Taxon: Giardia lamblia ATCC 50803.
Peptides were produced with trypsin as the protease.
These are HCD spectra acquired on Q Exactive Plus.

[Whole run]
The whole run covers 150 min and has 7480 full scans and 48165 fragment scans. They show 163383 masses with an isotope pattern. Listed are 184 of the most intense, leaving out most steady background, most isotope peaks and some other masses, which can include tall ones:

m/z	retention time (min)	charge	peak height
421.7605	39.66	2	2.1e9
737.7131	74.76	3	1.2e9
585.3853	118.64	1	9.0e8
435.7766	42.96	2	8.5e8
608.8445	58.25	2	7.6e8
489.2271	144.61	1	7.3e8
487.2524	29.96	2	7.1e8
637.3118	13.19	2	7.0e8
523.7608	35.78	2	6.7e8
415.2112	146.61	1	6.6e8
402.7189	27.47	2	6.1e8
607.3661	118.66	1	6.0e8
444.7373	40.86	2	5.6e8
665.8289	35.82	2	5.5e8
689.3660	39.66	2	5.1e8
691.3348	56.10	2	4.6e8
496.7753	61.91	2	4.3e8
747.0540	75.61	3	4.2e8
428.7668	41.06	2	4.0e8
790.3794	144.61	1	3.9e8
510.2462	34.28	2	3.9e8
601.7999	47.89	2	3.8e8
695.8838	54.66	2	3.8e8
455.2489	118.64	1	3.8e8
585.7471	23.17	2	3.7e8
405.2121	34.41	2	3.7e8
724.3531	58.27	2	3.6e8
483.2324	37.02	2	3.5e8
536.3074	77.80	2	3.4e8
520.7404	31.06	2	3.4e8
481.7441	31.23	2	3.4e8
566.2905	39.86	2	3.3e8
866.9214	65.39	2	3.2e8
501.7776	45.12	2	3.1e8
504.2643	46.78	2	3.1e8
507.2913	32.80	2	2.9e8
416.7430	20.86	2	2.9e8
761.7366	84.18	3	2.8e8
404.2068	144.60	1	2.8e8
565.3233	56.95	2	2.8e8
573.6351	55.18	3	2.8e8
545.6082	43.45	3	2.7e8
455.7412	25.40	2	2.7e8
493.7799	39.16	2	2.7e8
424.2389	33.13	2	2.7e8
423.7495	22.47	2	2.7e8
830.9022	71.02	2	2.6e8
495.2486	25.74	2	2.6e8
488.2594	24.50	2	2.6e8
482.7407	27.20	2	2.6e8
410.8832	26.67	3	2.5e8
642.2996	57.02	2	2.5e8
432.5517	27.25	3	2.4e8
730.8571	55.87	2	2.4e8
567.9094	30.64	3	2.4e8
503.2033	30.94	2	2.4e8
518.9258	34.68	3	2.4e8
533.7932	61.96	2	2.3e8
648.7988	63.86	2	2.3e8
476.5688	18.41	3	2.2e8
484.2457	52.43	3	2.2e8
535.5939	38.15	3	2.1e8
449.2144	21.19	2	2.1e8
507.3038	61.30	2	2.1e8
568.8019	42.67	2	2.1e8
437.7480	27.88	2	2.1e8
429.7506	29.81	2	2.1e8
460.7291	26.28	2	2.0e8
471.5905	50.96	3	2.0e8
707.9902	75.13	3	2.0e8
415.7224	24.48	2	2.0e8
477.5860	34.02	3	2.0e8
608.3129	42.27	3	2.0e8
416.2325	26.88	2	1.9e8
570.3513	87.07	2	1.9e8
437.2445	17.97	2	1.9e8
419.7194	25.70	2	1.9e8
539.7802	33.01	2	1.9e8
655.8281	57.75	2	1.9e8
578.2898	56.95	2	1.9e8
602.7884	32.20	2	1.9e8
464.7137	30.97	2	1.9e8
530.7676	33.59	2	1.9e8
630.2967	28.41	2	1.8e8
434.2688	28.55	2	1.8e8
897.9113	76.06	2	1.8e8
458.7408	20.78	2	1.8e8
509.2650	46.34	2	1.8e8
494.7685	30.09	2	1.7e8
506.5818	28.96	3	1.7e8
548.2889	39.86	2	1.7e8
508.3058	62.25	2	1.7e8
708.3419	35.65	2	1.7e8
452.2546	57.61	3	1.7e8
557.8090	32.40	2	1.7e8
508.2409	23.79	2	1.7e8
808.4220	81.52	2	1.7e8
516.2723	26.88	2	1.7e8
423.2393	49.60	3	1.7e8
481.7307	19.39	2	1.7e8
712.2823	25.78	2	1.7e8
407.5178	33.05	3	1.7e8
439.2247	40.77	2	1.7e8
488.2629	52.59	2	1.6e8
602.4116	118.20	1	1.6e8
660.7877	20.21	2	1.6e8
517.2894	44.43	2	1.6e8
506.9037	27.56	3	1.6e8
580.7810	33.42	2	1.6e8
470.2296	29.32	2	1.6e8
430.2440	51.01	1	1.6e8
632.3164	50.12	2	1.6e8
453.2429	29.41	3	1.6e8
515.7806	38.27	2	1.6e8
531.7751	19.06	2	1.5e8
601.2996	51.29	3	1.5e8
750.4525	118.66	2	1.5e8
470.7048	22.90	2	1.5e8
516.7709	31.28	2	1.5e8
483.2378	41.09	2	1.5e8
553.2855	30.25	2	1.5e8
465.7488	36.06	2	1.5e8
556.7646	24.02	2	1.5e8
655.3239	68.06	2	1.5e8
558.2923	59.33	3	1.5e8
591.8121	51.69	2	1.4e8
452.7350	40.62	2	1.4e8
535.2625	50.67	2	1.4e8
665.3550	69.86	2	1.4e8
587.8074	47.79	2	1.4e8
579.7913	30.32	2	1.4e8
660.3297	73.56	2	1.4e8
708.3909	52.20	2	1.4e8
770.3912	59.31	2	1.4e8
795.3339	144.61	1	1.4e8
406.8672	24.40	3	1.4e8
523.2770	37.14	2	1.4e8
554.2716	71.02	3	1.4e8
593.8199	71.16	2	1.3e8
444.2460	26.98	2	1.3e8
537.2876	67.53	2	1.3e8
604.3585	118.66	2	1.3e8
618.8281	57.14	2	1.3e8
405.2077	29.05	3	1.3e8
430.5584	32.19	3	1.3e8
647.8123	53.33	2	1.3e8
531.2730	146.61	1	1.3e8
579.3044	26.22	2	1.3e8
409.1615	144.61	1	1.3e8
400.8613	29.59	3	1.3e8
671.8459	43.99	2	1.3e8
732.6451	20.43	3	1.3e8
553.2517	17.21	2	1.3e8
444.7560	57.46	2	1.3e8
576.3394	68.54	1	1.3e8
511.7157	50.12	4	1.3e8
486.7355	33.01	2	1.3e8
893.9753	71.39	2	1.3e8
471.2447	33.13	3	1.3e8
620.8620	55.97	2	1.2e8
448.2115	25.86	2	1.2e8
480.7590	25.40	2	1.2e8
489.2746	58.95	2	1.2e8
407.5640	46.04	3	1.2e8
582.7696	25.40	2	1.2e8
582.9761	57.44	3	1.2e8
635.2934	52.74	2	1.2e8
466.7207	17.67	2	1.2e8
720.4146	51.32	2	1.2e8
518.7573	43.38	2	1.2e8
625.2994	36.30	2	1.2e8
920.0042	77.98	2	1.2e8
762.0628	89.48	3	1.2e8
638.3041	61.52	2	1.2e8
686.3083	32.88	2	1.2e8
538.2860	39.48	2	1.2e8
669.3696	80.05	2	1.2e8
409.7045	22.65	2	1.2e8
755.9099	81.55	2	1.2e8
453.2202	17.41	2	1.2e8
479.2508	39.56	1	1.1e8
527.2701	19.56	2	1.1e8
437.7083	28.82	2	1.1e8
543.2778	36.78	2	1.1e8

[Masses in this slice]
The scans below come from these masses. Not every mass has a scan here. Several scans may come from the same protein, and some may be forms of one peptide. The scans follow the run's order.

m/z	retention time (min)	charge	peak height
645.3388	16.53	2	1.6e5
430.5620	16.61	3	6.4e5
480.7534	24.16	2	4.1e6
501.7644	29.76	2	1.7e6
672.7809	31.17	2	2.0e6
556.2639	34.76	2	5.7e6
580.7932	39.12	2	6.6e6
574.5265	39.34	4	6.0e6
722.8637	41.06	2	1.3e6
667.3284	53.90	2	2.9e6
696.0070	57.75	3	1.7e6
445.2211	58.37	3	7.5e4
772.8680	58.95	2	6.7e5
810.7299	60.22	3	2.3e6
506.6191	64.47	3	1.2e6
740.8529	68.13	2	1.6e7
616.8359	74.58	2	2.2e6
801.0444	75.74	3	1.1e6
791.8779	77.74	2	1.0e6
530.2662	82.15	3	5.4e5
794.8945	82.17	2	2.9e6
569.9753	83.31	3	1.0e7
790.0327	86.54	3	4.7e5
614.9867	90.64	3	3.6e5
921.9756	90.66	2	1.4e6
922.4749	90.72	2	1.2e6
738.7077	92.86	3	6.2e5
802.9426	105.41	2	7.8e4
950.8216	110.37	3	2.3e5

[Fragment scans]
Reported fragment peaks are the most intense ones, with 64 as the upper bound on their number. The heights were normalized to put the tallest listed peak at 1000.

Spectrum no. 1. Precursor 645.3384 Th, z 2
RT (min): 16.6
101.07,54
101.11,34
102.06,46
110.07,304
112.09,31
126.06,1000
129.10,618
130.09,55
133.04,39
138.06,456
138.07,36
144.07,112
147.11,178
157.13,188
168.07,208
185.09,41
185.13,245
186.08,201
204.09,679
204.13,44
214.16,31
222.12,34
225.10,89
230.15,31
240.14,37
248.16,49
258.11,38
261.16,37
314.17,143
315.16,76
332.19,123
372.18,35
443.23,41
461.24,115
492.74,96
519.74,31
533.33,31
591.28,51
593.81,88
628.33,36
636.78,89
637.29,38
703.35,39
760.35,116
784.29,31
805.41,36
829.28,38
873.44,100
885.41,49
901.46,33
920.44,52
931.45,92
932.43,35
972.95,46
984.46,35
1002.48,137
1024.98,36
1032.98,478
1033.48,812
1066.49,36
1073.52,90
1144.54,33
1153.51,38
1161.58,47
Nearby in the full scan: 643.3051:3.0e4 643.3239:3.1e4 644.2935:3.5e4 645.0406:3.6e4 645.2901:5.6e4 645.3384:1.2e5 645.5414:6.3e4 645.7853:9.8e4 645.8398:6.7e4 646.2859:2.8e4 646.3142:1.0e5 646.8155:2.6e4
Rank 1: KQLDTISDQNK - strong
Protein: SMC family protein (GL50803_0014971, A0A644F1T3)
Assigned peaks: 101.07 [imm Q] | 101.11 [a1] | 129.10 [y1-18] | 130.09 [y1-17] | 147.11 [y1] | 240.14 [b2-17] | 261.16 [y2] | 372.18 [y3-17] | 591.28 [y5] | 805.41 [y7] | 901.46 [b8] | 920.44 [y8] | 1144.54 [y10-17] | 1161.58 [y10]

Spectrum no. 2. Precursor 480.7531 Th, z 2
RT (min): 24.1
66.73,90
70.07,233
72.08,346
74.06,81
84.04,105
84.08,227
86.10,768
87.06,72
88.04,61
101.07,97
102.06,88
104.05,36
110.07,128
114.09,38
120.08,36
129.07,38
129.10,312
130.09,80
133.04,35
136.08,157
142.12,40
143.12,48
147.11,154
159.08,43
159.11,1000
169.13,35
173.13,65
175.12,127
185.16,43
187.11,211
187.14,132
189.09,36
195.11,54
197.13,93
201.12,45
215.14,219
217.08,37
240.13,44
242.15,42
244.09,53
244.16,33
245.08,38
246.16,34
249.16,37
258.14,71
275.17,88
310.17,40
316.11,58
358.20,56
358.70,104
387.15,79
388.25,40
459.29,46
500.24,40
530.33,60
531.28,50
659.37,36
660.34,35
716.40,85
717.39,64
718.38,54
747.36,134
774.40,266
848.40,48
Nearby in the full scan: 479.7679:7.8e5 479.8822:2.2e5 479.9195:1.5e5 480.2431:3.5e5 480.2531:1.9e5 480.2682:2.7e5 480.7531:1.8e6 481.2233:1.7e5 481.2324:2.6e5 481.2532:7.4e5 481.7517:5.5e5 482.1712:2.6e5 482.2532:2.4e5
Rank 1: SVDEAALQK - very strong
Protein: Uncharacterized protein (GL50803_006377, A8B6D8)
Assigned peaks: 72.08 [imm V] | 84.04 [imm E-18] | 84.08 [imm K-17] | 86.10 [imm L/I] | 88.04 [imm D] | 101.07 [imm Q] | 102.06 [imm E] | 129.10 [y1-18] | 130.09 [y1-17] | 147.11 [y1] | 159.11 [a2] | 187.11 [b2] | 217.08 [internal-DE-28] | 242.15 [internal-LQ] | 245.08 [internal-DE] | 258.14 [y2-17] | 275.17 [y2] | 316.11 [internal-DEA] | 387.15 [internal-DEAA] | 388.25 [y3] | 459.29 [y4] | 530.33 [y5] | 659.37 [y6] | 774.40 [y7]

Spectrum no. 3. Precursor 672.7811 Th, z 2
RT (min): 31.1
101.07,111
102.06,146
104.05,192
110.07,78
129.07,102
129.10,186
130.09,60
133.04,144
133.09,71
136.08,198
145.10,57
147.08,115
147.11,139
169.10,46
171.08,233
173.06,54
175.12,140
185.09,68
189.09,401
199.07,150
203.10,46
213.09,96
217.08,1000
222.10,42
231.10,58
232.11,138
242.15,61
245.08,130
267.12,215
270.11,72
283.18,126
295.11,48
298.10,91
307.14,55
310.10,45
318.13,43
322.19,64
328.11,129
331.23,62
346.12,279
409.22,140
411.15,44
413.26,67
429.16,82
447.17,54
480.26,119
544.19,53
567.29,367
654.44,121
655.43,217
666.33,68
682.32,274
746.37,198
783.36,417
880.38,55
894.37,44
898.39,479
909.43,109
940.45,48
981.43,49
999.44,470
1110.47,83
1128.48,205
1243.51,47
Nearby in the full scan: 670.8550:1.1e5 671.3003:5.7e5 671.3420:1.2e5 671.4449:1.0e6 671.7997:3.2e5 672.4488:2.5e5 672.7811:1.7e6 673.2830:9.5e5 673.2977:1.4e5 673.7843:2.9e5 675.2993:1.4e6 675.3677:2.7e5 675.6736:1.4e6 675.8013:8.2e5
Rank 1: TDETDTDSASFR - very strong
Protein: SMC family protein (GL50803_0014971, A0A644F1T3)
Assigned peaks: 102.06 [imm E] | 175.12 [y1] | 189.09 [a2] | 199.07 [b2-18] | 203.10 [internal-ET-28] | 213.09 [internal-ET-18] | 217.08 [b2] | 231.10 [internal-ET] | 245.08 [internal-DE] | 318.13 [a3] | 322.19 [y2] | 328.11 [b3-18] | 346.12 [b3] | 409.22 [y3] | 429.16 [b4-18] | 447.17 [b4] | 480.26 [y4] | 544.19 [b5-18] | 567.29 [y5] | 682.32 [y6] | 783.36 [y7] | 880.38 [y8-18] | 898.39 [y8] | 981.43 [y9-18] | 999.44 [y9] | 1110.47 [y10-18] | 1128.48 [y10] | 1243.51 [y11]

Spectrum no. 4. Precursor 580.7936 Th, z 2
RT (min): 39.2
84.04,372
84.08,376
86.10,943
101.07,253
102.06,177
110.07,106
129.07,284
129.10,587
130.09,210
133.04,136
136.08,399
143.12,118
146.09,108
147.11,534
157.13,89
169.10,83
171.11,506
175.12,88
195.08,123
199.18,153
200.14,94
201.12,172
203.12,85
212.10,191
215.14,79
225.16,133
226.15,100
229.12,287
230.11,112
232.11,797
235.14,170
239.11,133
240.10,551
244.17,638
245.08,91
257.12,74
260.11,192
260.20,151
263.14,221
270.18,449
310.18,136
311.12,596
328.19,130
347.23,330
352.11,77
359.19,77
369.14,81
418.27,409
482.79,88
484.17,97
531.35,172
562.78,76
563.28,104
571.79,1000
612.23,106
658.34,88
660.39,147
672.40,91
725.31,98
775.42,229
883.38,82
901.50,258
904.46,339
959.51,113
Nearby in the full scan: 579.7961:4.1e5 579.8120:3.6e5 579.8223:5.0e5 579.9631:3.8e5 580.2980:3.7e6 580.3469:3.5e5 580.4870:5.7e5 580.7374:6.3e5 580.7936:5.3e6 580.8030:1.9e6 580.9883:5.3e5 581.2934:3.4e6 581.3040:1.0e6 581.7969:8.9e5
Rank 1: QQEDEIASLK - very strong
Protein: SMC family protein (GL50803_0014971, A0A644F1T3)
Assigned peaks: 84.04 [imm E-18] | 84.08 [imm K-17] | 86.10 [imm L/I] | 101.07 [a1] | 102.06 [imm E] | 129.10 [y1-18] | 130.09 [y1-17] | 147.11 [y1] | 239.11 [b2-18] | 240.10 [b2-17] | 257.12 [b2] | 260.20 [y2] | 347.23 [y3] | 369.14 [b3-17] | 418.27 [y4] | 484.17 [b4-17] | 531.35 [y5] | 571.79 [p-18(2+)] | 612.23 [b5-18] | 660.39 [y6] | 725.31 [b6-18] | 775.42 [y7] | 883.38 [b8-18] | 904.46 [y8]

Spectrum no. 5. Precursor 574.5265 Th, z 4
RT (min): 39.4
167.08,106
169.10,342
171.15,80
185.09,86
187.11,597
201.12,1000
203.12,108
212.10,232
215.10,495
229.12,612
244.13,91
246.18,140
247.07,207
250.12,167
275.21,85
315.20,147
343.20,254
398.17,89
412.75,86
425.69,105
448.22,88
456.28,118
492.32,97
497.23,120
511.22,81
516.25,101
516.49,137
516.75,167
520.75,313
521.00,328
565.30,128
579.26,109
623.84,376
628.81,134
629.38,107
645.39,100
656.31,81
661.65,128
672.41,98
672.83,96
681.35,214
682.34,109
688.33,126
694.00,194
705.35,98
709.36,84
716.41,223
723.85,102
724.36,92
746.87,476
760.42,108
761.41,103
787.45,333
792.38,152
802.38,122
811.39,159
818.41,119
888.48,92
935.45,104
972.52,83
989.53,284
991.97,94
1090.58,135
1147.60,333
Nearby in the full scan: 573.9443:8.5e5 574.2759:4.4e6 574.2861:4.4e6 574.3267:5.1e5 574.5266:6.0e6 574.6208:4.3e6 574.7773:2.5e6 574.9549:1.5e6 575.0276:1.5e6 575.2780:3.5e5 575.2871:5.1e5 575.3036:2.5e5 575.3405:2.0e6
Rank 1: VDPNGEVHTDGNSGQASHFVVK selected as M+1 - strong
Protein: Fibroblast growth factor family protein (GL50803_0024451, A8BGY8)
Assigned peaks: 187.11 [a2] | 215.10 [b2] | 246.18 [y2] | 398.17 [internal-PNGE] | 492.32 [y4] | 520.75 [y20(4+)] | 521.00 [y20(4+) M+1] | 629.38 [y5] | 661.65 [y19(3+)] | 694.00 [y20(3+)] | 716.41 [y6] | 723.85 [y14(2+)] | 787.45 [y7] | 792.38 [y15(2+)] | 991.97 [y19(2+)]

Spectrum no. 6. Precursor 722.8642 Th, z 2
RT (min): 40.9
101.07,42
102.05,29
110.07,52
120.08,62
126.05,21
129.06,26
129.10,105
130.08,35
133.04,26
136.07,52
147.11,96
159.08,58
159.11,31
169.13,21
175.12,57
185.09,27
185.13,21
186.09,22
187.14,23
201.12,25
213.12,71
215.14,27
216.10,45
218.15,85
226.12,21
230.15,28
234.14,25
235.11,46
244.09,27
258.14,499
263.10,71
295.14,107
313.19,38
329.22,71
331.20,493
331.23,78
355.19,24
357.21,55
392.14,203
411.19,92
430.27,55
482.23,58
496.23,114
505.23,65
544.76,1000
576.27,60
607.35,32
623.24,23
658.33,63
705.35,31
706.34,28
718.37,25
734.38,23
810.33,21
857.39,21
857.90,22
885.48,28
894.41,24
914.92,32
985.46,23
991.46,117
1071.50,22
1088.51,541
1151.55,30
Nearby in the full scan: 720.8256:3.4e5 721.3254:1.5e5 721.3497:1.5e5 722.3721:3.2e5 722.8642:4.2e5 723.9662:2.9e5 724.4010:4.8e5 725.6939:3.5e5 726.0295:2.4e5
Rank 1: TGVVPPC[Carbamidomethyl]TNVTSGR - very strong
Protein: Fibroblast growth factor family protein (GL50803_0024451, A8BGY8)
Assigned peaks: 133.04 [imm C(cam)] | 159.08 [b2] | 175.12 [y1] | 201.12 [internal-VT] | 216.10 [internal-TN] | 230.15 [a3] | 258.14 [b3] | 329.22 [a4] | 357.21 [b4] | 496.23 [y9(2+)] | 544.76 [y10(2+)] | 734.38 [y7] | 894.41 [y8] | 991.46 [y9] | 1071.50 [y10-17] | 1088.51 [y10]

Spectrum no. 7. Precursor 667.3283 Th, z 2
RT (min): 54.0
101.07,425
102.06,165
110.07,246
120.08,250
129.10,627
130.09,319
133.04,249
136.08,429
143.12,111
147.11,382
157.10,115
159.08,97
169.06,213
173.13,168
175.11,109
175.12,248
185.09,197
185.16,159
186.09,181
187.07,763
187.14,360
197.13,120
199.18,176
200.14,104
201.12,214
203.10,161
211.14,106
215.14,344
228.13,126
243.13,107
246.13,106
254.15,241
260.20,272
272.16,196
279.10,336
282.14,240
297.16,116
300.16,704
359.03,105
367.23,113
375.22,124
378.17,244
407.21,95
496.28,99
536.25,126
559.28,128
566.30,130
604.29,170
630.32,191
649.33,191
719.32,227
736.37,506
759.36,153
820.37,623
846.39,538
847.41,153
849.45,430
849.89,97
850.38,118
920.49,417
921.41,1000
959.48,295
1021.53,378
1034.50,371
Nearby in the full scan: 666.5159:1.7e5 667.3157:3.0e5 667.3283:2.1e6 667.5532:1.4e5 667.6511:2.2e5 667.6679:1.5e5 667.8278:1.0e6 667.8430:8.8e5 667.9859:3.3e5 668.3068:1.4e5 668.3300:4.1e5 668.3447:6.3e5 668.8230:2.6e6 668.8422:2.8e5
Rank 1: EGLLTTDNDDLK - very strong
Protein: SMC family protein (GL50803_0014971, A0A644F1T3)
Assigned peaks: 102.06 [a1] | 129.10 [y1-18] | 130.09 [y1-17] | 147.11 [y1] | 159.08 [a2] | 169.06 [b2-18] | 187.07 [b2] | 260.20 [y2] | 272.16 [a3] | 282.14 [b3-18] | 300.16 [b3] | 375.22 [y3] | 496.28 [b5-18] | 604.29 [y5] | 719.32 [y6] | 820.37 [y7] | 921.41 [y8] | 1034.50 [y9]

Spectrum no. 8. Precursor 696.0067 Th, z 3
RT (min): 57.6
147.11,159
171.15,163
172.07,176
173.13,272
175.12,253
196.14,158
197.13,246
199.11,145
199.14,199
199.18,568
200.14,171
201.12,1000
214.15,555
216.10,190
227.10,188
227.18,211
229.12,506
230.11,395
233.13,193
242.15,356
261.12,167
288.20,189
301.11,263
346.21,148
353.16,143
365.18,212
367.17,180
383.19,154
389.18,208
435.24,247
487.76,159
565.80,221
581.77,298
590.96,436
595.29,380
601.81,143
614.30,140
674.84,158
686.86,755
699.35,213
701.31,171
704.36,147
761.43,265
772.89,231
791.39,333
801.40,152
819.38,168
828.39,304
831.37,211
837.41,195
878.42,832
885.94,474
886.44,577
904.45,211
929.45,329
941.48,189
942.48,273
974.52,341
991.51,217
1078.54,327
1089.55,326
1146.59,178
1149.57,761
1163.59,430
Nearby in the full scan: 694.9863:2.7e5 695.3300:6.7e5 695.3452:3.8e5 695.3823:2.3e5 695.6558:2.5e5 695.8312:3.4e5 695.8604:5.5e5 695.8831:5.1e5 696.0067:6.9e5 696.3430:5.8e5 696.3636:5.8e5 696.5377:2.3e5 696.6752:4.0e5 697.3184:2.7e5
Rank 1: DLSPEDLNTGGPEPTKPYR - strong
Protein: SMC family protein (GL50803_0014971, A0A644F1T3)
Assigned peaks: 175.12 [y1] | 201.12 [a2] | 216.10 [internal-TGG] | 229.12 [b2] | 435.24 [y3] | 590.96 [y16(3+)] | 601.81 [y11(2+)] | 761.43 [y6] | 772.89 [y14(2+)] | 837.41 [y15(2+)] | 885.94 [y16(2+)] | 886.44 [y16(2+) M+1] | 929.45 [y17(2+)]

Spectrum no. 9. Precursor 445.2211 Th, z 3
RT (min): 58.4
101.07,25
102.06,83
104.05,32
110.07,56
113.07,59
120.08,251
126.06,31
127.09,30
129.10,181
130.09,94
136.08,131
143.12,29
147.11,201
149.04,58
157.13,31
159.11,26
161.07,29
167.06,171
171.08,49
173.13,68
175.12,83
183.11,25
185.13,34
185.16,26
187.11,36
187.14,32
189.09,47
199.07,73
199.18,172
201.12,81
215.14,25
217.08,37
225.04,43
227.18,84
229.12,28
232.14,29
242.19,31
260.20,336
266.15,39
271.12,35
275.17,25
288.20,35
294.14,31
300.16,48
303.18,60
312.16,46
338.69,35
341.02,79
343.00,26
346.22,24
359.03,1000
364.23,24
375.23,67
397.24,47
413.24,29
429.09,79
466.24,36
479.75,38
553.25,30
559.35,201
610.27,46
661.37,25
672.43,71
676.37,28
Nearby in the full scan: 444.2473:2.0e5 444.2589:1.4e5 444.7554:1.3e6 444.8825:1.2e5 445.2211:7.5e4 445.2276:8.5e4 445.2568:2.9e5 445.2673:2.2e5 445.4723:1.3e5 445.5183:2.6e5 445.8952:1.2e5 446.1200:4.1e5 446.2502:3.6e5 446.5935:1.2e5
Same neutral mass as scan 7, in a different charge state, but 4 min later. The peaks in common include scan 7's b3, y1, y2 and y3.
Rank 1: EGLLTTDNDDLK - strong
Protein: SMC family protein (GL50803_0014971, A0A644F1T3)
Assigned peaks: 102.06 [a1] | 129.10 [y1-18] | 130.09 [y1-17] | 147.11 [y1] | 242.19 [y2-18] | 260.20 [y2] | 300.16 [b3] | 375.23 [y3] | 413.24 [b4]

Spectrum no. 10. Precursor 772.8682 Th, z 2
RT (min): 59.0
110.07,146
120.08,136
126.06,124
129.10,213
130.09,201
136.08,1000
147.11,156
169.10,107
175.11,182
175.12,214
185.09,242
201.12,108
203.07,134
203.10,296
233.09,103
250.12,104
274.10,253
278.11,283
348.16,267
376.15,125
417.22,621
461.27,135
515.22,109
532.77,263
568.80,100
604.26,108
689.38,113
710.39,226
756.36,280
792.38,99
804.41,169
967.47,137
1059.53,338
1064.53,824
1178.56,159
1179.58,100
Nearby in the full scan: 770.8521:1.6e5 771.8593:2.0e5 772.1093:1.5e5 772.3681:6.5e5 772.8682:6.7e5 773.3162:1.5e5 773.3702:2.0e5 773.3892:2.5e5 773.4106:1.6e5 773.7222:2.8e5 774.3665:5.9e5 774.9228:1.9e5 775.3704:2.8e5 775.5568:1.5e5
Rank 1: TTYNPYDLDSVQK selected as M+1 - very strong
Protein: Uncharacterized protein (GL50803_006377, A8B6D8)
Assigned peaks: 129.10 [y1-18] | 130.09 [y1-17] | 136.08 [imm Y] | 147.11 [y1] | 175.11 [a2] | 185.09 [b2-18] | 203.07 [internal-DS] | 203.10 [b2] | 250.12 [internal-YN-28] | 278.11 [internal-YN] | 348.16 [b3-18] | 376.15 [internal-PYD] | 461.27 [y4] | 532.77 [y9(2+)] | 604.26 [internal-PYDLD] | 689.38 [y6] | 804.41 [y7] | 967.47 [y8] | 1064.53 [y9] | 1178.56 [y10]

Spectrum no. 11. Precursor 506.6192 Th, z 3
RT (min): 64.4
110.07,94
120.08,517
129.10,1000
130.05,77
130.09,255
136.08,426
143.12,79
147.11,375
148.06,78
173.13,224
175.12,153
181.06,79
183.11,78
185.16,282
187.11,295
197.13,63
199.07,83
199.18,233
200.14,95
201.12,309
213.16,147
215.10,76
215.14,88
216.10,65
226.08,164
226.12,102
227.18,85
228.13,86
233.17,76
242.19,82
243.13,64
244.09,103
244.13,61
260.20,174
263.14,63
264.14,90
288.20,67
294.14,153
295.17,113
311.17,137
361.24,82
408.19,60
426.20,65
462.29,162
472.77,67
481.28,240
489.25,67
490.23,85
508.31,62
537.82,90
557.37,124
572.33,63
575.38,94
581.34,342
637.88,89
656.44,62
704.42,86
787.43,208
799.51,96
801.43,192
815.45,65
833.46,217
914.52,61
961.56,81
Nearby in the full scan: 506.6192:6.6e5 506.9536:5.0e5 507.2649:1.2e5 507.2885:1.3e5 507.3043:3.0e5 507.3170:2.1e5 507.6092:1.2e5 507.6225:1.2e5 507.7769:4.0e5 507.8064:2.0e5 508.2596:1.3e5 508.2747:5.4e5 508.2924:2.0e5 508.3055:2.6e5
Rank 1: ENISLKEELTTLK - very strong
Protein: SMC family protein (GL50803_0014971, A0A644F1T3)
Assigned peaks: 129.10 [y1-18] | 130.09 [y1-17] | 147.11 [y1] | 216.10 [a2] | 226.08 [b2-18] | 242.19 [y2-18] | 244.09 [b2] | 260.20 [y2] | 361.24 [y3] | 426.20 [b4-18] | 462.29 [y4] | 472.77 [y8-17(2+)] | 481.28 [y8(2+)] | 537.82 [y9(2+)] | 557.37 [y5-18] | 572.33 [y10-18(2+)] | 575.38 [y5] | 581.34 [y10(2+)] | 637.88 [y11(2+)] | 704.42 [y6] | 815.45 [y7-18] | 833.46 [y7] | 961.56 [y8]

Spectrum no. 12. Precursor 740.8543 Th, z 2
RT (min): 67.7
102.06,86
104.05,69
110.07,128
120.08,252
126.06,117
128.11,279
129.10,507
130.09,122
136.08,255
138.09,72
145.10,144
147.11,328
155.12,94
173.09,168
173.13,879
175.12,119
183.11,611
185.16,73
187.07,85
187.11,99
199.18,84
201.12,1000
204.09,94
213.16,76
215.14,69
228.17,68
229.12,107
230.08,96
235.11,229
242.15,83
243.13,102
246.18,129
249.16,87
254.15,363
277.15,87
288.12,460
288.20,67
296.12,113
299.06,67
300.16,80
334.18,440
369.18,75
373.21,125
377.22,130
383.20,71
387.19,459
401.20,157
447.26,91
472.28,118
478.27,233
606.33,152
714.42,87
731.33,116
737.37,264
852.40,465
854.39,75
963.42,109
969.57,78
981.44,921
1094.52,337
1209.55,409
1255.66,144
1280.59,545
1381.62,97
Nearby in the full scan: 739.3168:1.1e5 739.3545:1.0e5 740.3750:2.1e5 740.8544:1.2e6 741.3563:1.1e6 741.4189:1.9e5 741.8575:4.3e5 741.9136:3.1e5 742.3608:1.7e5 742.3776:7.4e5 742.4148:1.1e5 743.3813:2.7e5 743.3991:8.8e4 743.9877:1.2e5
Rank 1: VTADIEDMQTMVK - very strong
Protein: SMC family protein (GL50803_0014971, A0A644F1T3)
Assigned peaks: 102.06 [imm E] | 104.05 [imm M] | 129.10 [y1-18] | 130.09 [y1-17] | 145.10 [internal-TA-28] | 147.11 [y1] | 173.09 [internal-TA] | 173.13 [a2] | 183.11 [b2-18] | 187.07 [internal-AD] | 201.12 [b2] | 215.14 [internal-IE-28] | 228.17 [y2-18] | 229.12 [internal-DI] | 243.13 [internal-IE] | 246.18 [y2] | 254.15 [b3-18] | 288.12 [internal-TAD] | 300.16 [internal-ADI] | 369.18 [b4-18] | 377.22 [y3] | 387.19 [b4] | 401.20 [internal-TADI] | 478.27 [y4] | 606.33 [y5] | 737.37 [y6] | 852.40 [y7] | 963.42 [y8-18] | 981.44 [y8] | 1094.52 [y9] | 1209.55 [y10] | 1280.59 [y11] | 1381.62 [y12]

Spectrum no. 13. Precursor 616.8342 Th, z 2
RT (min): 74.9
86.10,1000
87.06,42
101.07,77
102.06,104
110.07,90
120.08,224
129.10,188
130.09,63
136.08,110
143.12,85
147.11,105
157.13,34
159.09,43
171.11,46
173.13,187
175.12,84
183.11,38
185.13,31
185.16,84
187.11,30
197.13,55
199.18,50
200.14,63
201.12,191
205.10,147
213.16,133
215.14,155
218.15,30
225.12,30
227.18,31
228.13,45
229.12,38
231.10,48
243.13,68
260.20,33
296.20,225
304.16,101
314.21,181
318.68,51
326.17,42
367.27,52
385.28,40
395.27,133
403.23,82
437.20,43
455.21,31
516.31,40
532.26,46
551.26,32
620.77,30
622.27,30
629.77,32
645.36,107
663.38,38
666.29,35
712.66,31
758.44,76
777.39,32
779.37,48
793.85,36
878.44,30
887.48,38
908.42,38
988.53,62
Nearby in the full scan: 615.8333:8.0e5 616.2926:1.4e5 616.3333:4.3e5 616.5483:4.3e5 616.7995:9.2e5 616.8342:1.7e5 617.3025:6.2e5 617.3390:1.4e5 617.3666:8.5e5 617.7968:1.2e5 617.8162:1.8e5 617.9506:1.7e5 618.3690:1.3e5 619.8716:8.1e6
Rank 1: ELTELLEVER selected as M+2 - very strong
Protein: SMC family protein (GL50803_0014971, A0A644F1T3)
Assigned peaks: 86.10 [imm L/I] | 102.06 [a1] | 175.12 [y1] | 215.14 [a2] | 225.12 [b2-18] | 243.13 [b2] | 304.16 [y2] | 326.17 [b3-18] | 403.23 [y3] | 455.21 [b4-18] | 645.36 [y5] | 758.44 [y6] | 887.48 [y7] | 988.53 [y8]

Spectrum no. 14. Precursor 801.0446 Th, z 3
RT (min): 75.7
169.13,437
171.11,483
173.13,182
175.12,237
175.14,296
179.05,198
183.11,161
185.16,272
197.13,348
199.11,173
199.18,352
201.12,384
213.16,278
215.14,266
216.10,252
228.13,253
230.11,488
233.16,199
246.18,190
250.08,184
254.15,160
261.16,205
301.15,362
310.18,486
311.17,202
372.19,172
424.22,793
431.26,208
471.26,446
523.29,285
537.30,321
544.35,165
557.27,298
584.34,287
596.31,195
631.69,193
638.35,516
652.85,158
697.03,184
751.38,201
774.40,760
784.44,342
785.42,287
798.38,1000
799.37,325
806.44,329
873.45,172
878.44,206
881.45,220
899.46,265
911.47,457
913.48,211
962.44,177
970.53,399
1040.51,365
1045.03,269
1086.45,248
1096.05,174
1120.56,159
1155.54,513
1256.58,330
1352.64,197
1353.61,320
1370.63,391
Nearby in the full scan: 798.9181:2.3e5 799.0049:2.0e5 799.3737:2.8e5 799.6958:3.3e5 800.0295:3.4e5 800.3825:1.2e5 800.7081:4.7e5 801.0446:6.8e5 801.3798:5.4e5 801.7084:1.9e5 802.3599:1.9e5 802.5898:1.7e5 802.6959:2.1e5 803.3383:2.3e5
Rank 1: AVTQALGGNSMNTDELC[Carbamidomethyl]TLNYK selected as M+1 - very strong
Protein: SMC family protein (GL50803_0014971, A0A644F1T3)
Assigned peaks: 171.11 [b2] | 228.13 [internal-LGG] | 254.15 [b3-18] | 301.15 [internal-TQA] | 310.18 [y2] | 424.22 [y3] | 471.26 [b5] | 537.30 [y4] | 584.34 [b6] | 638.35 [y5] | 798.38 [y6] | 881.45 [b10-18] | 899.46 [b10] | 911.47 [y7] | 1040.51 [y8] | 1155.54 [y9] | 1256.58 [y10] | 1370.63 [y11]

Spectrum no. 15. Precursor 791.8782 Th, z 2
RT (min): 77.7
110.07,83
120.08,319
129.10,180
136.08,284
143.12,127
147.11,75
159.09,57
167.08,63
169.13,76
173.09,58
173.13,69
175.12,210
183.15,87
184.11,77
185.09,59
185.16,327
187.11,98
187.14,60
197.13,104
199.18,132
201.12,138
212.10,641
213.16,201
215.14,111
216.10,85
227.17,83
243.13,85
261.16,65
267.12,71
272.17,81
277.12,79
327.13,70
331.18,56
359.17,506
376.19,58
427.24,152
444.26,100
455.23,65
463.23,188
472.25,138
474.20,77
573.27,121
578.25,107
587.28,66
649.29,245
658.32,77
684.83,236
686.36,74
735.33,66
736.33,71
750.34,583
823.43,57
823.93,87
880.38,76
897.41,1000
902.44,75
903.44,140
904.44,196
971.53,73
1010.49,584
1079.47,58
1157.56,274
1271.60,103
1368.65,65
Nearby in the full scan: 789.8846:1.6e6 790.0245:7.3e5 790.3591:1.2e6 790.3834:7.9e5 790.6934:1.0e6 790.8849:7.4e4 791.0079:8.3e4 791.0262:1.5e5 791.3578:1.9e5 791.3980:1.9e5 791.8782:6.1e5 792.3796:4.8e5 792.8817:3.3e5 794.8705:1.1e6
Rank 1: VDPNFLFTADNSSR - very strong
Protein: Uncharacterized protein (GL50803_006377, A8B6D8)
Assigned peaks: 120.08 [imm F] | 173.09 [internal-TA] | 175.12 [y1] | 184.11 [internal-PN-28] | 187.11 [a2] | 212.10 [internal-PN] | 261.16 [internal-FL] | 327.13 [internal-DPN] | 331.18 [y3-18] | 359.17 [internal-PNF] | 463.23 [y4] | 472.25 [internal-PNFL] | 474.20 [internal-DPNF] | 573.27 [b5] | 578.25 [y5] | 649.29 [y6] | 684.83 [y12(2+)] | 750.34 [y7] | 880.38 [y8-17] | 897.41 [y8] | 1010.49 [y9] | 1157.56 [y10] | 1271.60 [y11] | 1368.65 [y12]

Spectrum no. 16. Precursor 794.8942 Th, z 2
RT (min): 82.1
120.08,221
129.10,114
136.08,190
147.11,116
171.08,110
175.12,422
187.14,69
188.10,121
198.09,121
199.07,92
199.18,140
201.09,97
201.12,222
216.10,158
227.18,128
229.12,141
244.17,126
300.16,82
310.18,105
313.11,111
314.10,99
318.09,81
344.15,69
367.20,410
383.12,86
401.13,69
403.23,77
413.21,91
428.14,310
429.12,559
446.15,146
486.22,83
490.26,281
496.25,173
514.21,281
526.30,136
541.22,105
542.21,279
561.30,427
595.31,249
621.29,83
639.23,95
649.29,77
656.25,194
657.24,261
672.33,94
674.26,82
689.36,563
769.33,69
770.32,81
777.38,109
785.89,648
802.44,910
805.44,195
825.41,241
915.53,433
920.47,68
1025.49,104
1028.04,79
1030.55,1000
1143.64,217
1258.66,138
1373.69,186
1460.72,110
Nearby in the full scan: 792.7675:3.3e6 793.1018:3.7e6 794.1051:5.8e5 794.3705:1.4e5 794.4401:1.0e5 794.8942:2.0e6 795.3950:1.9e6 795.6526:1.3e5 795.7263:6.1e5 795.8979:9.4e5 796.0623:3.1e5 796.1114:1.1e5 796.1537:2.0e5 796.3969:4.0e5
Rank 1: QSDDIDILQASLDR - very strong
Protein: SMC family protein (GL50803_0014971, A0A644F1T3)
Assigned peaks: 175.12 [y1] | 188.10 [a2] | 198.09 [b2-18] | 199.07 [b2-17] | 199.18 [internal-IL-28] | 201.12 [internal-SL] | 216.10 [b2] | 227.18 [internal-IL] | 229.12 [internal-DI] | 313.11 [b3-18] | 314.10 [b3-17] | 318.09 [internal-SDD] | 344.15 [internal-DDI] | 403.23 [y3] | 428.14 [b4-18] | 429.12 [b4-17] | 446.15 [b4] | 490.26 [y4] | 541.22 [b5-18] | 542.21 [b5-17] | 561.30 [y5] | 656.25 [b6-18] | 657.24 [b6-17] | 672.33 [y6-17] | 674.26 [b6] | 689.36 [y6] | 769.33 [b7-18] | 770.32 [b7-17] | 785.89 [p-18(2+)] | 802.44 [y7] | 915.53 [y8] | 1030.55 [y9] | 1143.64 [y10] | 1258.66 [y11] | 1373.69 [y12] | 1460.72 [y13]

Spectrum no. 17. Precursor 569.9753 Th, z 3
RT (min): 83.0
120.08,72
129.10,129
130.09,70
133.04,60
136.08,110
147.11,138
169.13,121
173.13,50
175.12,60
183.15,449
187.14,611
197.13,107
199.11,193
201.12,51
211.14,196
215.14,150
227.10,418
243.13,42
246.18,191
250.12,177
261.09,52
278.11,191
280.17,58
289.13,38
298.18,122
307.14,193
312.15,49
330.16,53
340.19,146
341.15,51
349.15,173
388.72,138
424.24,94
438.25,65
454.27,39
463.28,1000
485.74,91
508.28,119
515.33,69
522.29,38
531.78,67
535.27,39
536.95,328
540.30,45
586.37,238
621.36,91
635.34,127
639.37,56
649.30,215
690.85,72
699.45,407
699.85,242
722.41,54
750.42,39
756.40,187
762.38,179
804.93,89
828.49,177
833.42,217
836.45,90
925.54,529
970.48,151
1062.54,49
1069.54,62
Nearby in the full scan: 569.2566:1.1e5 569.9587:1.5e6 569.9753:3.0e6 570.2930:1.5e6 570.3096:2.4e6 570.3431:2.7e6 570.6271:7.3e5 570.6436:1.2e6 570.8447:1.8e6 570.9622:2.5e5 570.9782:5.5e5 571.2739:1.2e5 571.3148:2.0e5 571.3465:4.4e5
Rank 1: not identified

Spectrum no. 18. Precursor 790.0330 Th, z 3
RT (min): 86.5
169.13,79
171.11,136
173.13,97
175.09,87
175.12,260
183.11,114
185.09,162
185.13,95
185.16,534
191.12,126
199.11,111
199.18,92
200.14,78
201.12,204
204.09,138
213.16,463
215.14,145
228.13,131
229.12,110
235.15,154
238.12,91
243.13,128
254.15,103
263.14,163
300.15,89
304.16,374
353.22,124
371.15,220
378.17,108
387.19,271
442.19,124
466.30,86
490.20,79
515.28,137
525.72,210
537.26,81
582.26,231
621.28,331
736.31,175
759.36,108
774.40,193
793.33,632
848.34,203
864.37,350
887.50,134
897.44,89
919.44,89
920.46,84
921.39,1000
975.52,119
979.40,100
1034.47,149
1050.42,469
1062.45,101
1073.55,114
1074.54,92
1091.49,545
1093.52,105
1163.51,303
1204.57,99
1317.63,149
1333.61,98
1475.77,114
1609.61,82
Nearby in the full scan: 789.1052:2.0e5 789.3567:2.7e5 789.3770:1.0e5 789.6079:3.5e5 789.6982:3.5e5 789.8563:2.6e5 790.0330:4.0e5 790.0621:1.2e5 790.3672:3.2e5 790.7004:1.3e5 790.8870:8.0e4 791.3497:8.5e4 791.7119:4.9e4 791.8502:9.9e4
Rank 1: AMSDKDEAMALLGLGAGDTTDER selected as M+1 - very strong
Protein: SMC family protein (GL50803_0014971, A0A644F1T3)
Assigned peaks: 171.11 [internal-LG] | 175.09 [a2] | 175.12 [y1] | 185.13 [internal-AL] | 228.13 [internal-GLG] | 304.16 [y2] | 490.20 [b9(2+)] | 525.72 [b10(2+)] | 582.26 [b11(2+)] | 621.28 [y5] | 736.31 [y6] | 793.33 [y7] | 848.34 [b8] | 864.37 [y8] | 921.39 [y9] | 1034.47 [y10] | 1050.42 [b10] | 1091.49 [y11] | 1163.51 [b11] | 1204.57 [y12] | 1333.61 [b13]

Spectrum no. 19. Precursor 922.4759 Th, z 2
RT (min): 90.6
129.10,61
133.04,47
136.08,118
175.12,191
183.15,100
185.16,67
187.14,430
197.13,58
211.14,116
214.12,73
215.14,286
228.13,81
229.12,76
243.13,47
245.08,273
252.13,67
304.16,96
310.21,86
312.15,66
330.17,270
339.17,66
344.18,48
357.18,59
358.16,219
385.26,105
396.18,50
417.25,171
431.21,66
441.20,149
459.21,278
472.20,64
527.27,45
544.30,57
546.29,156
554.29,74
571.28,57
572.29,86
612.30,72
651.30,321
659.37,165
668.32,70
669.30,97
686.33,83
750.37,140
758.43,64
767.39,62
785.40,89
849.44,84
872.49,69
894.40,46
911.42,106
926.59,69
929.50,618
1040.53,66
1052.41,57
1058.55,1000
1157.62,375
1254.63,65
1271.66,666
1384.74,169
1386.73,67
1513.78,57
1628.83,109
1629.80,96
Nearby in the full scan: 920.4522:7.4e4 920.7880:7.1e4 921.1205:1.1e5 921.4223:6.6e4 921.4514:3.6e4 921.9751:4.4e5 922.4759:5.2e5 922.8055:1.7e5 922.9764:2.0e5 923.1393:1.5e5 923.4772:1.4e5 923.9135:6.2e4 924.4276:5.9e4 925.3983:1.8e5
Rank 1: TLDELNVEGNVLELER selected as M+1 - very strong
Protein: SMC family protein (GL50803_0014971, A0A644F1T3)
Assigned peaks: 175.12 [y1] | 187.14 [a2] | 197.13 [b2-18] | 214.12 [internal-NV] | 215.14 [b2] | 228.13 [internal-LN] | 229.12 [internal-LD] | 243.13 [internal-EL] | 245.08 [internal-DE] | 304.16 [y2] | 312.15 [b3-18] | 330.17 [b3] | 339.17 [internal-ELN-18] | 357.18 [internal-ELN] | 358.16 [internal-LDE] | 417.25 [y3] | 431.21 [a4] | 441.20 [b4-18] | 459.21 [b4] | 544.30 [a5] | 546.29 [y4] | 554.29 [b5-18] | 572.29 [b5] | 659.37 [y5] | 668.32 [b6-18] | 669.30 [b6-17] | 686.33 [b6] | 758.43 [y6] | 767.39 [b7-18] | 785.40 [b7] | 872.49 [y7] | 929.50 [y8] | 1040.53 [y9-18] | 1058.55 [y9] | 1157.62 [y10] | 1254.63 [y11-17] | 1271.66 [y11] | 1384.74 [y12] | 1513.78 [y13] | 1628.83 [y14]

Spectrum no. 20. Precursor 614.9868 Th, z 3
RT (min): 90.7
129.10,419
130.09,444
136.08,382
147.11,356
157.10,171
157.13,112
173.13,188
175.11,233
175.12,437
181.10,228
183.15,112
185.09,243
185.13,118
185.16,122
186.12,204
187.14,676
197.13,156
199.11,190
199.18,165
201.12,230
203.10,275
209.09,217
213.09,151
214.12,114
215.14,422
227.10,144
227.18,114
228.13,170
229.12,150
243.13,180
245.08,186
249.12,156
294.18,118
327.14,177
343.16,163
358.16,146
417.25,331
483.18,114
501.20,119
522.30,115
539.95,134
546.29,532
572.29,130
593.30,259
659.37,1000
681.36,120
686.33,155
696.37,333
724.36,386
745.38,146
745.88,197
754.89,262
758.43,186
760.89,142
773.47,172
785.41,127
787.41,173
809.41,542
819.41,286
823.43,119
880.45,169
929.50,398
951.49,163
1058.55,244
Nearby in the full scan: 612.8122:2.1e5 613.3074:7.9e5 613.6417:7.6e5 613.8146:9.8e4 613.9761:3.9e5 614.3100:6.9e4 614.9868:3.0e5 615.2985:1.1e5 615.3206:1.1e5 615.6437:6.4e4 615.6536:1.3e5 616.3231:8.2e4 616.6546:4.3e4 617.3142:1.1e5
Rank 1: TLDELNVEGNVLELER - very strong
Protein: SMC family protein (GL50803_0014971, A0A644F1T3)
Assigned peaks: 175.12 [y1] | 187.14 [a2] | 197.13 [b2-18] | 215.14 [b2] | 343.16 [internal-NVE] | 358.16 [internal-LDE] | 417.25 [y3] | 546.29 [y4] | 572.29 [b5] | 659.37 [y5] | 686.33 [b6] | 758.43 [y6] | 785.41 [b7] | 929.50 [y8] | 1058.55 [y9]

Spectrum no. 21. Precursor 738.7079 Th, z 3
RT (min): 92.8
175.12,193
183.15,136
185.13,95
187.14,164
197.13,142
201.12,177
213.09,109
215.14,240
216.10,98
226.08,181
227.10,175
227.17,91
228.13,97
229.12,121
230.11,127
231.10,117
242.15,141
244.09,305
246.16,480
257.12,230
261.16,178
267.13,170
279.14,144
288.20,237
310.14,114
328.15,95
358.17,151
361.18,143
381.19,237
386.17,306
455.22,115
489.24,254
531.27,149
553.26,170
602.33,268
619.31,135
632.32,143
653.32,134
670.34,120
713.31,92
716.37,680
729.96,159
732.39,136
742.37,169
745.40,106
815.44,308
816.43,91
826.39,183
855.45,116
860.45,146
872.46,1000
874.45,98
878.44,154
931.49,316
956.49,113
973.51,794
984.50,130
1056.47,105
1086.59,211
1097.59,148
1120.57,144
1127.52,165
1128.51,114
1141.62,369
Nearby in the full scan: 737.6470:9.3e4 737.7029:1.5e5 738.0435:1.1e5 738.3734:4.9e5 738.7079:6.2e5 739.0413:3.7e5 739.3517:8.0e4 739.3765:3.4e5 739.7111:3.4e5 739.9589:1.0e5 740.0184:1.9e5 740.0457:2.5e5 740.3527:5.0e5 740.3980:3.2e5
Rank 1: AANEPETITEALTGVNLQDAR selected as M+1 - very strong
Protein: SMC family protein (GL50803_0014971, A0A644F1T3)
Assigned peaks: 175.12 [y1] | 185.13 [internal-AL] | 187.14 [internal-TI-28] | 197.13 [internal-TI-18] | 213.09 [internal-ET-18] | 215.14 [internal-TI] | 216.10 [internal-NE-28] | 226.08 [internal-NE-18] | 227.10 [internal-EP] | 228.13 [internal-NL] | 231.10 [internal-ET] | 242.15 [internal-LQ] | 244.09 [internal-NE] | 246.16 [y2] | 257.12 [b3] | 310.14 [internal-PET-18] | 328.15 [internal-PET] | 358.17 [a4] | 361.18 [y3] | 386.17 [b4] | 489.24 [y4] | 602.33 [y5] | 713.31 [b7] | 716.37 [y6] | 815.44 [y7] | 826.39 [b8] | 872.46 [y8] | 956.49 [y9-17] | 973.51 [y9] | 1086.59 [y10] | 1127.52 [b11]

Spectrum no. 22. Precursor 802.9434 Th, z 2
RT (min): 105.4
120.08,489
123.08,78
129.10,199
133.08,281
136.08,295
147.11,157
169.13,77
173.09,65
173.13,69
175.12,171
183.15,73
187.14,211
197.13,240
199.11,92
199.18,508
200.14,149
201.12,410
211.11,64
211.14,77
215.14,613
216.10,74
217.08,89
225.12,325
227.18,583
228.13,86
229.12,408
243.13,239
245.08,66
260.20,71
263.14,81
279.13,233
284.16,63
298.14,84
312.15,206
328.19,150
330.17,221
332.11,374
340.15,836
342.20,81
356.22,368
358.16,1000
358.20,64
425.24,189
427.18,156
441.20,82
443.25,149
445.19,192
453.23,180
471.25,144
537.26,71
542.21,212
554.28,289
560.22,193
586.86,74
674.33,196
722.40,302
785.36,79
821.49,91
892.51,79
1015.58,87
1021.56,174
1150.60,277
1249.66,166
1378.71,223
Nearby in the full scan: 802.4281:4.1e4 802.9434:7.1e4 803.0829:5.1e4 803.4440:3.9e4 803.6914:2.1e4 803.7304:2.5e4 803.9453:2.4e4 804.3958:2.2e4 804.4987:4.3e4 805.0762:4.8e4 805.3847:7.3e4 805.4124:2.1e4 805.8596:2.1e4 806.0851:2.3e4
Rank 1: LLEVEEAVFLDSIK - very strong
Protein: Thioredoxin like protein (GL50803_0012807, A8BTV9)
Assigned peaks: 120.08 [imm F] | 129.10 [y1-18] | 147.11 [y1] | 199.18 [a2] | 227.18 [b2] | 260.20 [y2] | 340.15 [internal-EVE-18] | 342.20 [internal-LEV] | 356.22 [b3] | 358.16 [internal-EVE] | 471.25 [internal-LEVE] | 722.40 [y6] | 892.51 [y8] | 1021.56 [y9] | 1150.60 [y10] | 1249.66 [y11] | 1378.71 [y12]

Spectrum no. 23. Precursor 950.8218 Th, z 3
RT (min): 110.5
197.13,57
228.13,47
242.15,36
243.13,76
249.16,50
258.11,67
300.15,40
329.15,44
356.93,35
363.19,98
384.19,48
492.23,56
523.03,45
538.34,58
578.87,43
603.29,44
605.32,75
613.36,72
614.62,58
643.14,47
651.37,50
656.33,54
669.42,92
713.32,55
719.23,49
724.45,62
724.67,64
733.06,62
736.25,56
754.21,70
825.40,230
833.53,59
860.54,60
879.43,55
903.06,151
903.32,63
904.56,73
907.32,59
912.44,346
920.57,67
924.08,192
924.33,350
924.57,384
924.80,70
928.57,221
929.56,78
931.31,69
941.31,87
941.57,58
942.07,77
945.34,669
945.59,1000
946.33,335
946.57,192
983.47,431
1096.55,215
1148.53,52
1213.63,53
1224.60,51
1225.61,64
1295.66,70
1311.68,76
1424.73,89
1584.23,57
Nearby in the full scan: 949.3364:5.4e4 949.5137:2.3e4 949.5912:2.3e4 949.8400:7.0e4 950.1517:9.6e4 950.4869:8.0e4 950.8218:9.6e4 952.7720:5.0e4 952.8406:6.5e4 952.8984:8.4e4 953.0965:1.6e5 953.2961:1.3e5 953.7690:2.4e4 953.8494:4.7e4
Rank 1: EKELLQENIDVLEAQLASGYLESEK selected as M+2 - strong
Protein: SMC family protein (GL50803_0014971, A0A644F1T3)
Assigned peaks: 329.15 [internal-EAQ] | 363.19 [y3] | 492.23 [y4] | 605.32 [y5] | 613.36 [b5] | 656.33 [b11(2+)] | 825.40 [y7] | 912.44 [y8] | 983.47 [y9] | 1096.55 [y10] | 1224.60 [y11] | 1225.61 [y11 M+1] | 1295.66 [y12] | 1311.68 [b11] | 1424.73 [p(2+)]

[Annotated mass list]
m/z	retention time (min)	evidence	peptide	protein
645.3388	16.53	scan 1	KQLDTISDQNK	SMC family protein (A0A644F1T3)
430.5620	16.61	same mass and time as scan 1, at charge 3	KQLDTISDQNK	SMC family protein (A0A644F1T3)
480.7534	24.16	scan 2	SVDEAALQK	Uncharacterized protein (A8B6D8)
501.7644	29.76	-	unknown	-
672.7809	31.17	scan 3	TDETDTDSASFR	SMC family protein (A0A644F1T3)
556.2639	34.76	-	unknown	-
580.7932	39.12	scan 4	QQEDEIASLK	SMC family protein (A0A644F1T3)
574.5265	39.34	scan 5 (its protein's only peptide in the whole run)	VDPNGEVHTDGNSGQASHFVVK selected as M+1	Fibroblast growth factor family protein (A8BGY8) (rests on one peptide)
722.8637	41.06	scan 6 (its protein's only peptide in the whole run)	TGVVPPC[Carbamidomethyl]TNVTSGR	Fibroblast growth factor family protein (A8BGY8) (rests on one peptide)
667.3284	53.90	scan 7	EGLLTTDNDDLK	SMC family protein (A0A644F1T3)
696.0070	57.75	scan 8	DLSPEDLNTGGPEPTKPYR	SMC family protein (A0A644F1T3)
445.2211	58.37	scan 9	EGLLTTDNDDLK	SMC family protein (A0A644F1T3)
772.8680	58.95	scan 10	TTYNPYDLDSVQK selected as M+1	Uncharacterized protein (A8B6D8)
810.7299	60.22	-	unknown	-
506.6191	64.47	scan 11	ENISLKEELTTLK	SMC family protein (A0A644F1T3)
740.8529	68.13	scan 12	VTADIEDMQTMVK	SMC family protein (A0A644F1T3)
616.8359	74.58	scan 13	ELTELLEVER selected as M+2	SMC family protein (A0A644F1T3)
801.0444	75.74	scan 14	AVTQALGGNSMNTDELC[Carbamidomethyl]TLNYK selected as M+1	SMC family protein (A0A644F1T3)
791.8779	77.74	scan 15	VDPNFLFTADNSSR	Uncharacterized protein (A8B6D8)
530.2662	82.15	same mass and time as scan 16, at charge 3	QSDDIDILQASLDR	SMC family protein (A0A644F1T3)
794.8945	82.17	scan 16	QSDDIDILQASLDR	SMC family protein (A0A644F1T3)
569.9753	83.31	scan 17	unknown	-
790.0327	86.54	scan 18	AMSDKDEAMALLGLGAGDTTDER selected as M+1	SMC family protein (A0A644F1T3)
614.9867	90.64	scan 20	TLDELNVEGNVLELER	SMC family protein (A0A644F1T3)
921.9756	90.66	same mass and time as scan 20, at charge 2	TLDELNVEGNVLELER	SMC family protein (A0A644F1T3)
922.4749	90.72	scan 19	TLDELNVEGNVLELER selected as M+1	SMC family protein (A0A644F1T3)
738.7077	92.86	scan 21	AANEPETITEALTGVNLQDAR selected as M+1	SMC family protein (A0A644F1T3)
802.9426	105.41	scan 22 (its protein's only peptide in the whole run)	LLEVEEAVFLDSIK	Thioredoxin like protein (A8BTV9) (rests on one peptide)
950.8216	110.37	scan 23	EKELLQENIDVLEAQLASGYLESEK selected as M+2	SMC family protein (A0A644F1T3)

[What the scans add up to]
- Scans 1, 3, 4, 7, 8, 9, 11, 12, 13, 14, 16, 18, 19, 20, 21 and 23: 14 peptides of SMC family protein (GL50803_0014971, A0A644F1T3). These scans cover residues 57-78, 99-129, 249-269, 294-306, 311-320, 333-346, 370-390, 420-448, 464-488 and 520-554 of its 674 residues.
- Scans 2, 10 and 15: 3 peptides of Uncharacterized protein (GL50803_006377, A8B6D8). These scans cover residues 263-275, 455-468 and 732-740 of its 822 residues.
- Scans 5 and 6: 2 peptides of Fibroblast growth factor family protein (GL50803_0024451, A8BGY8). These scans cover residues 65-86 and 110-123 of its 139 residues.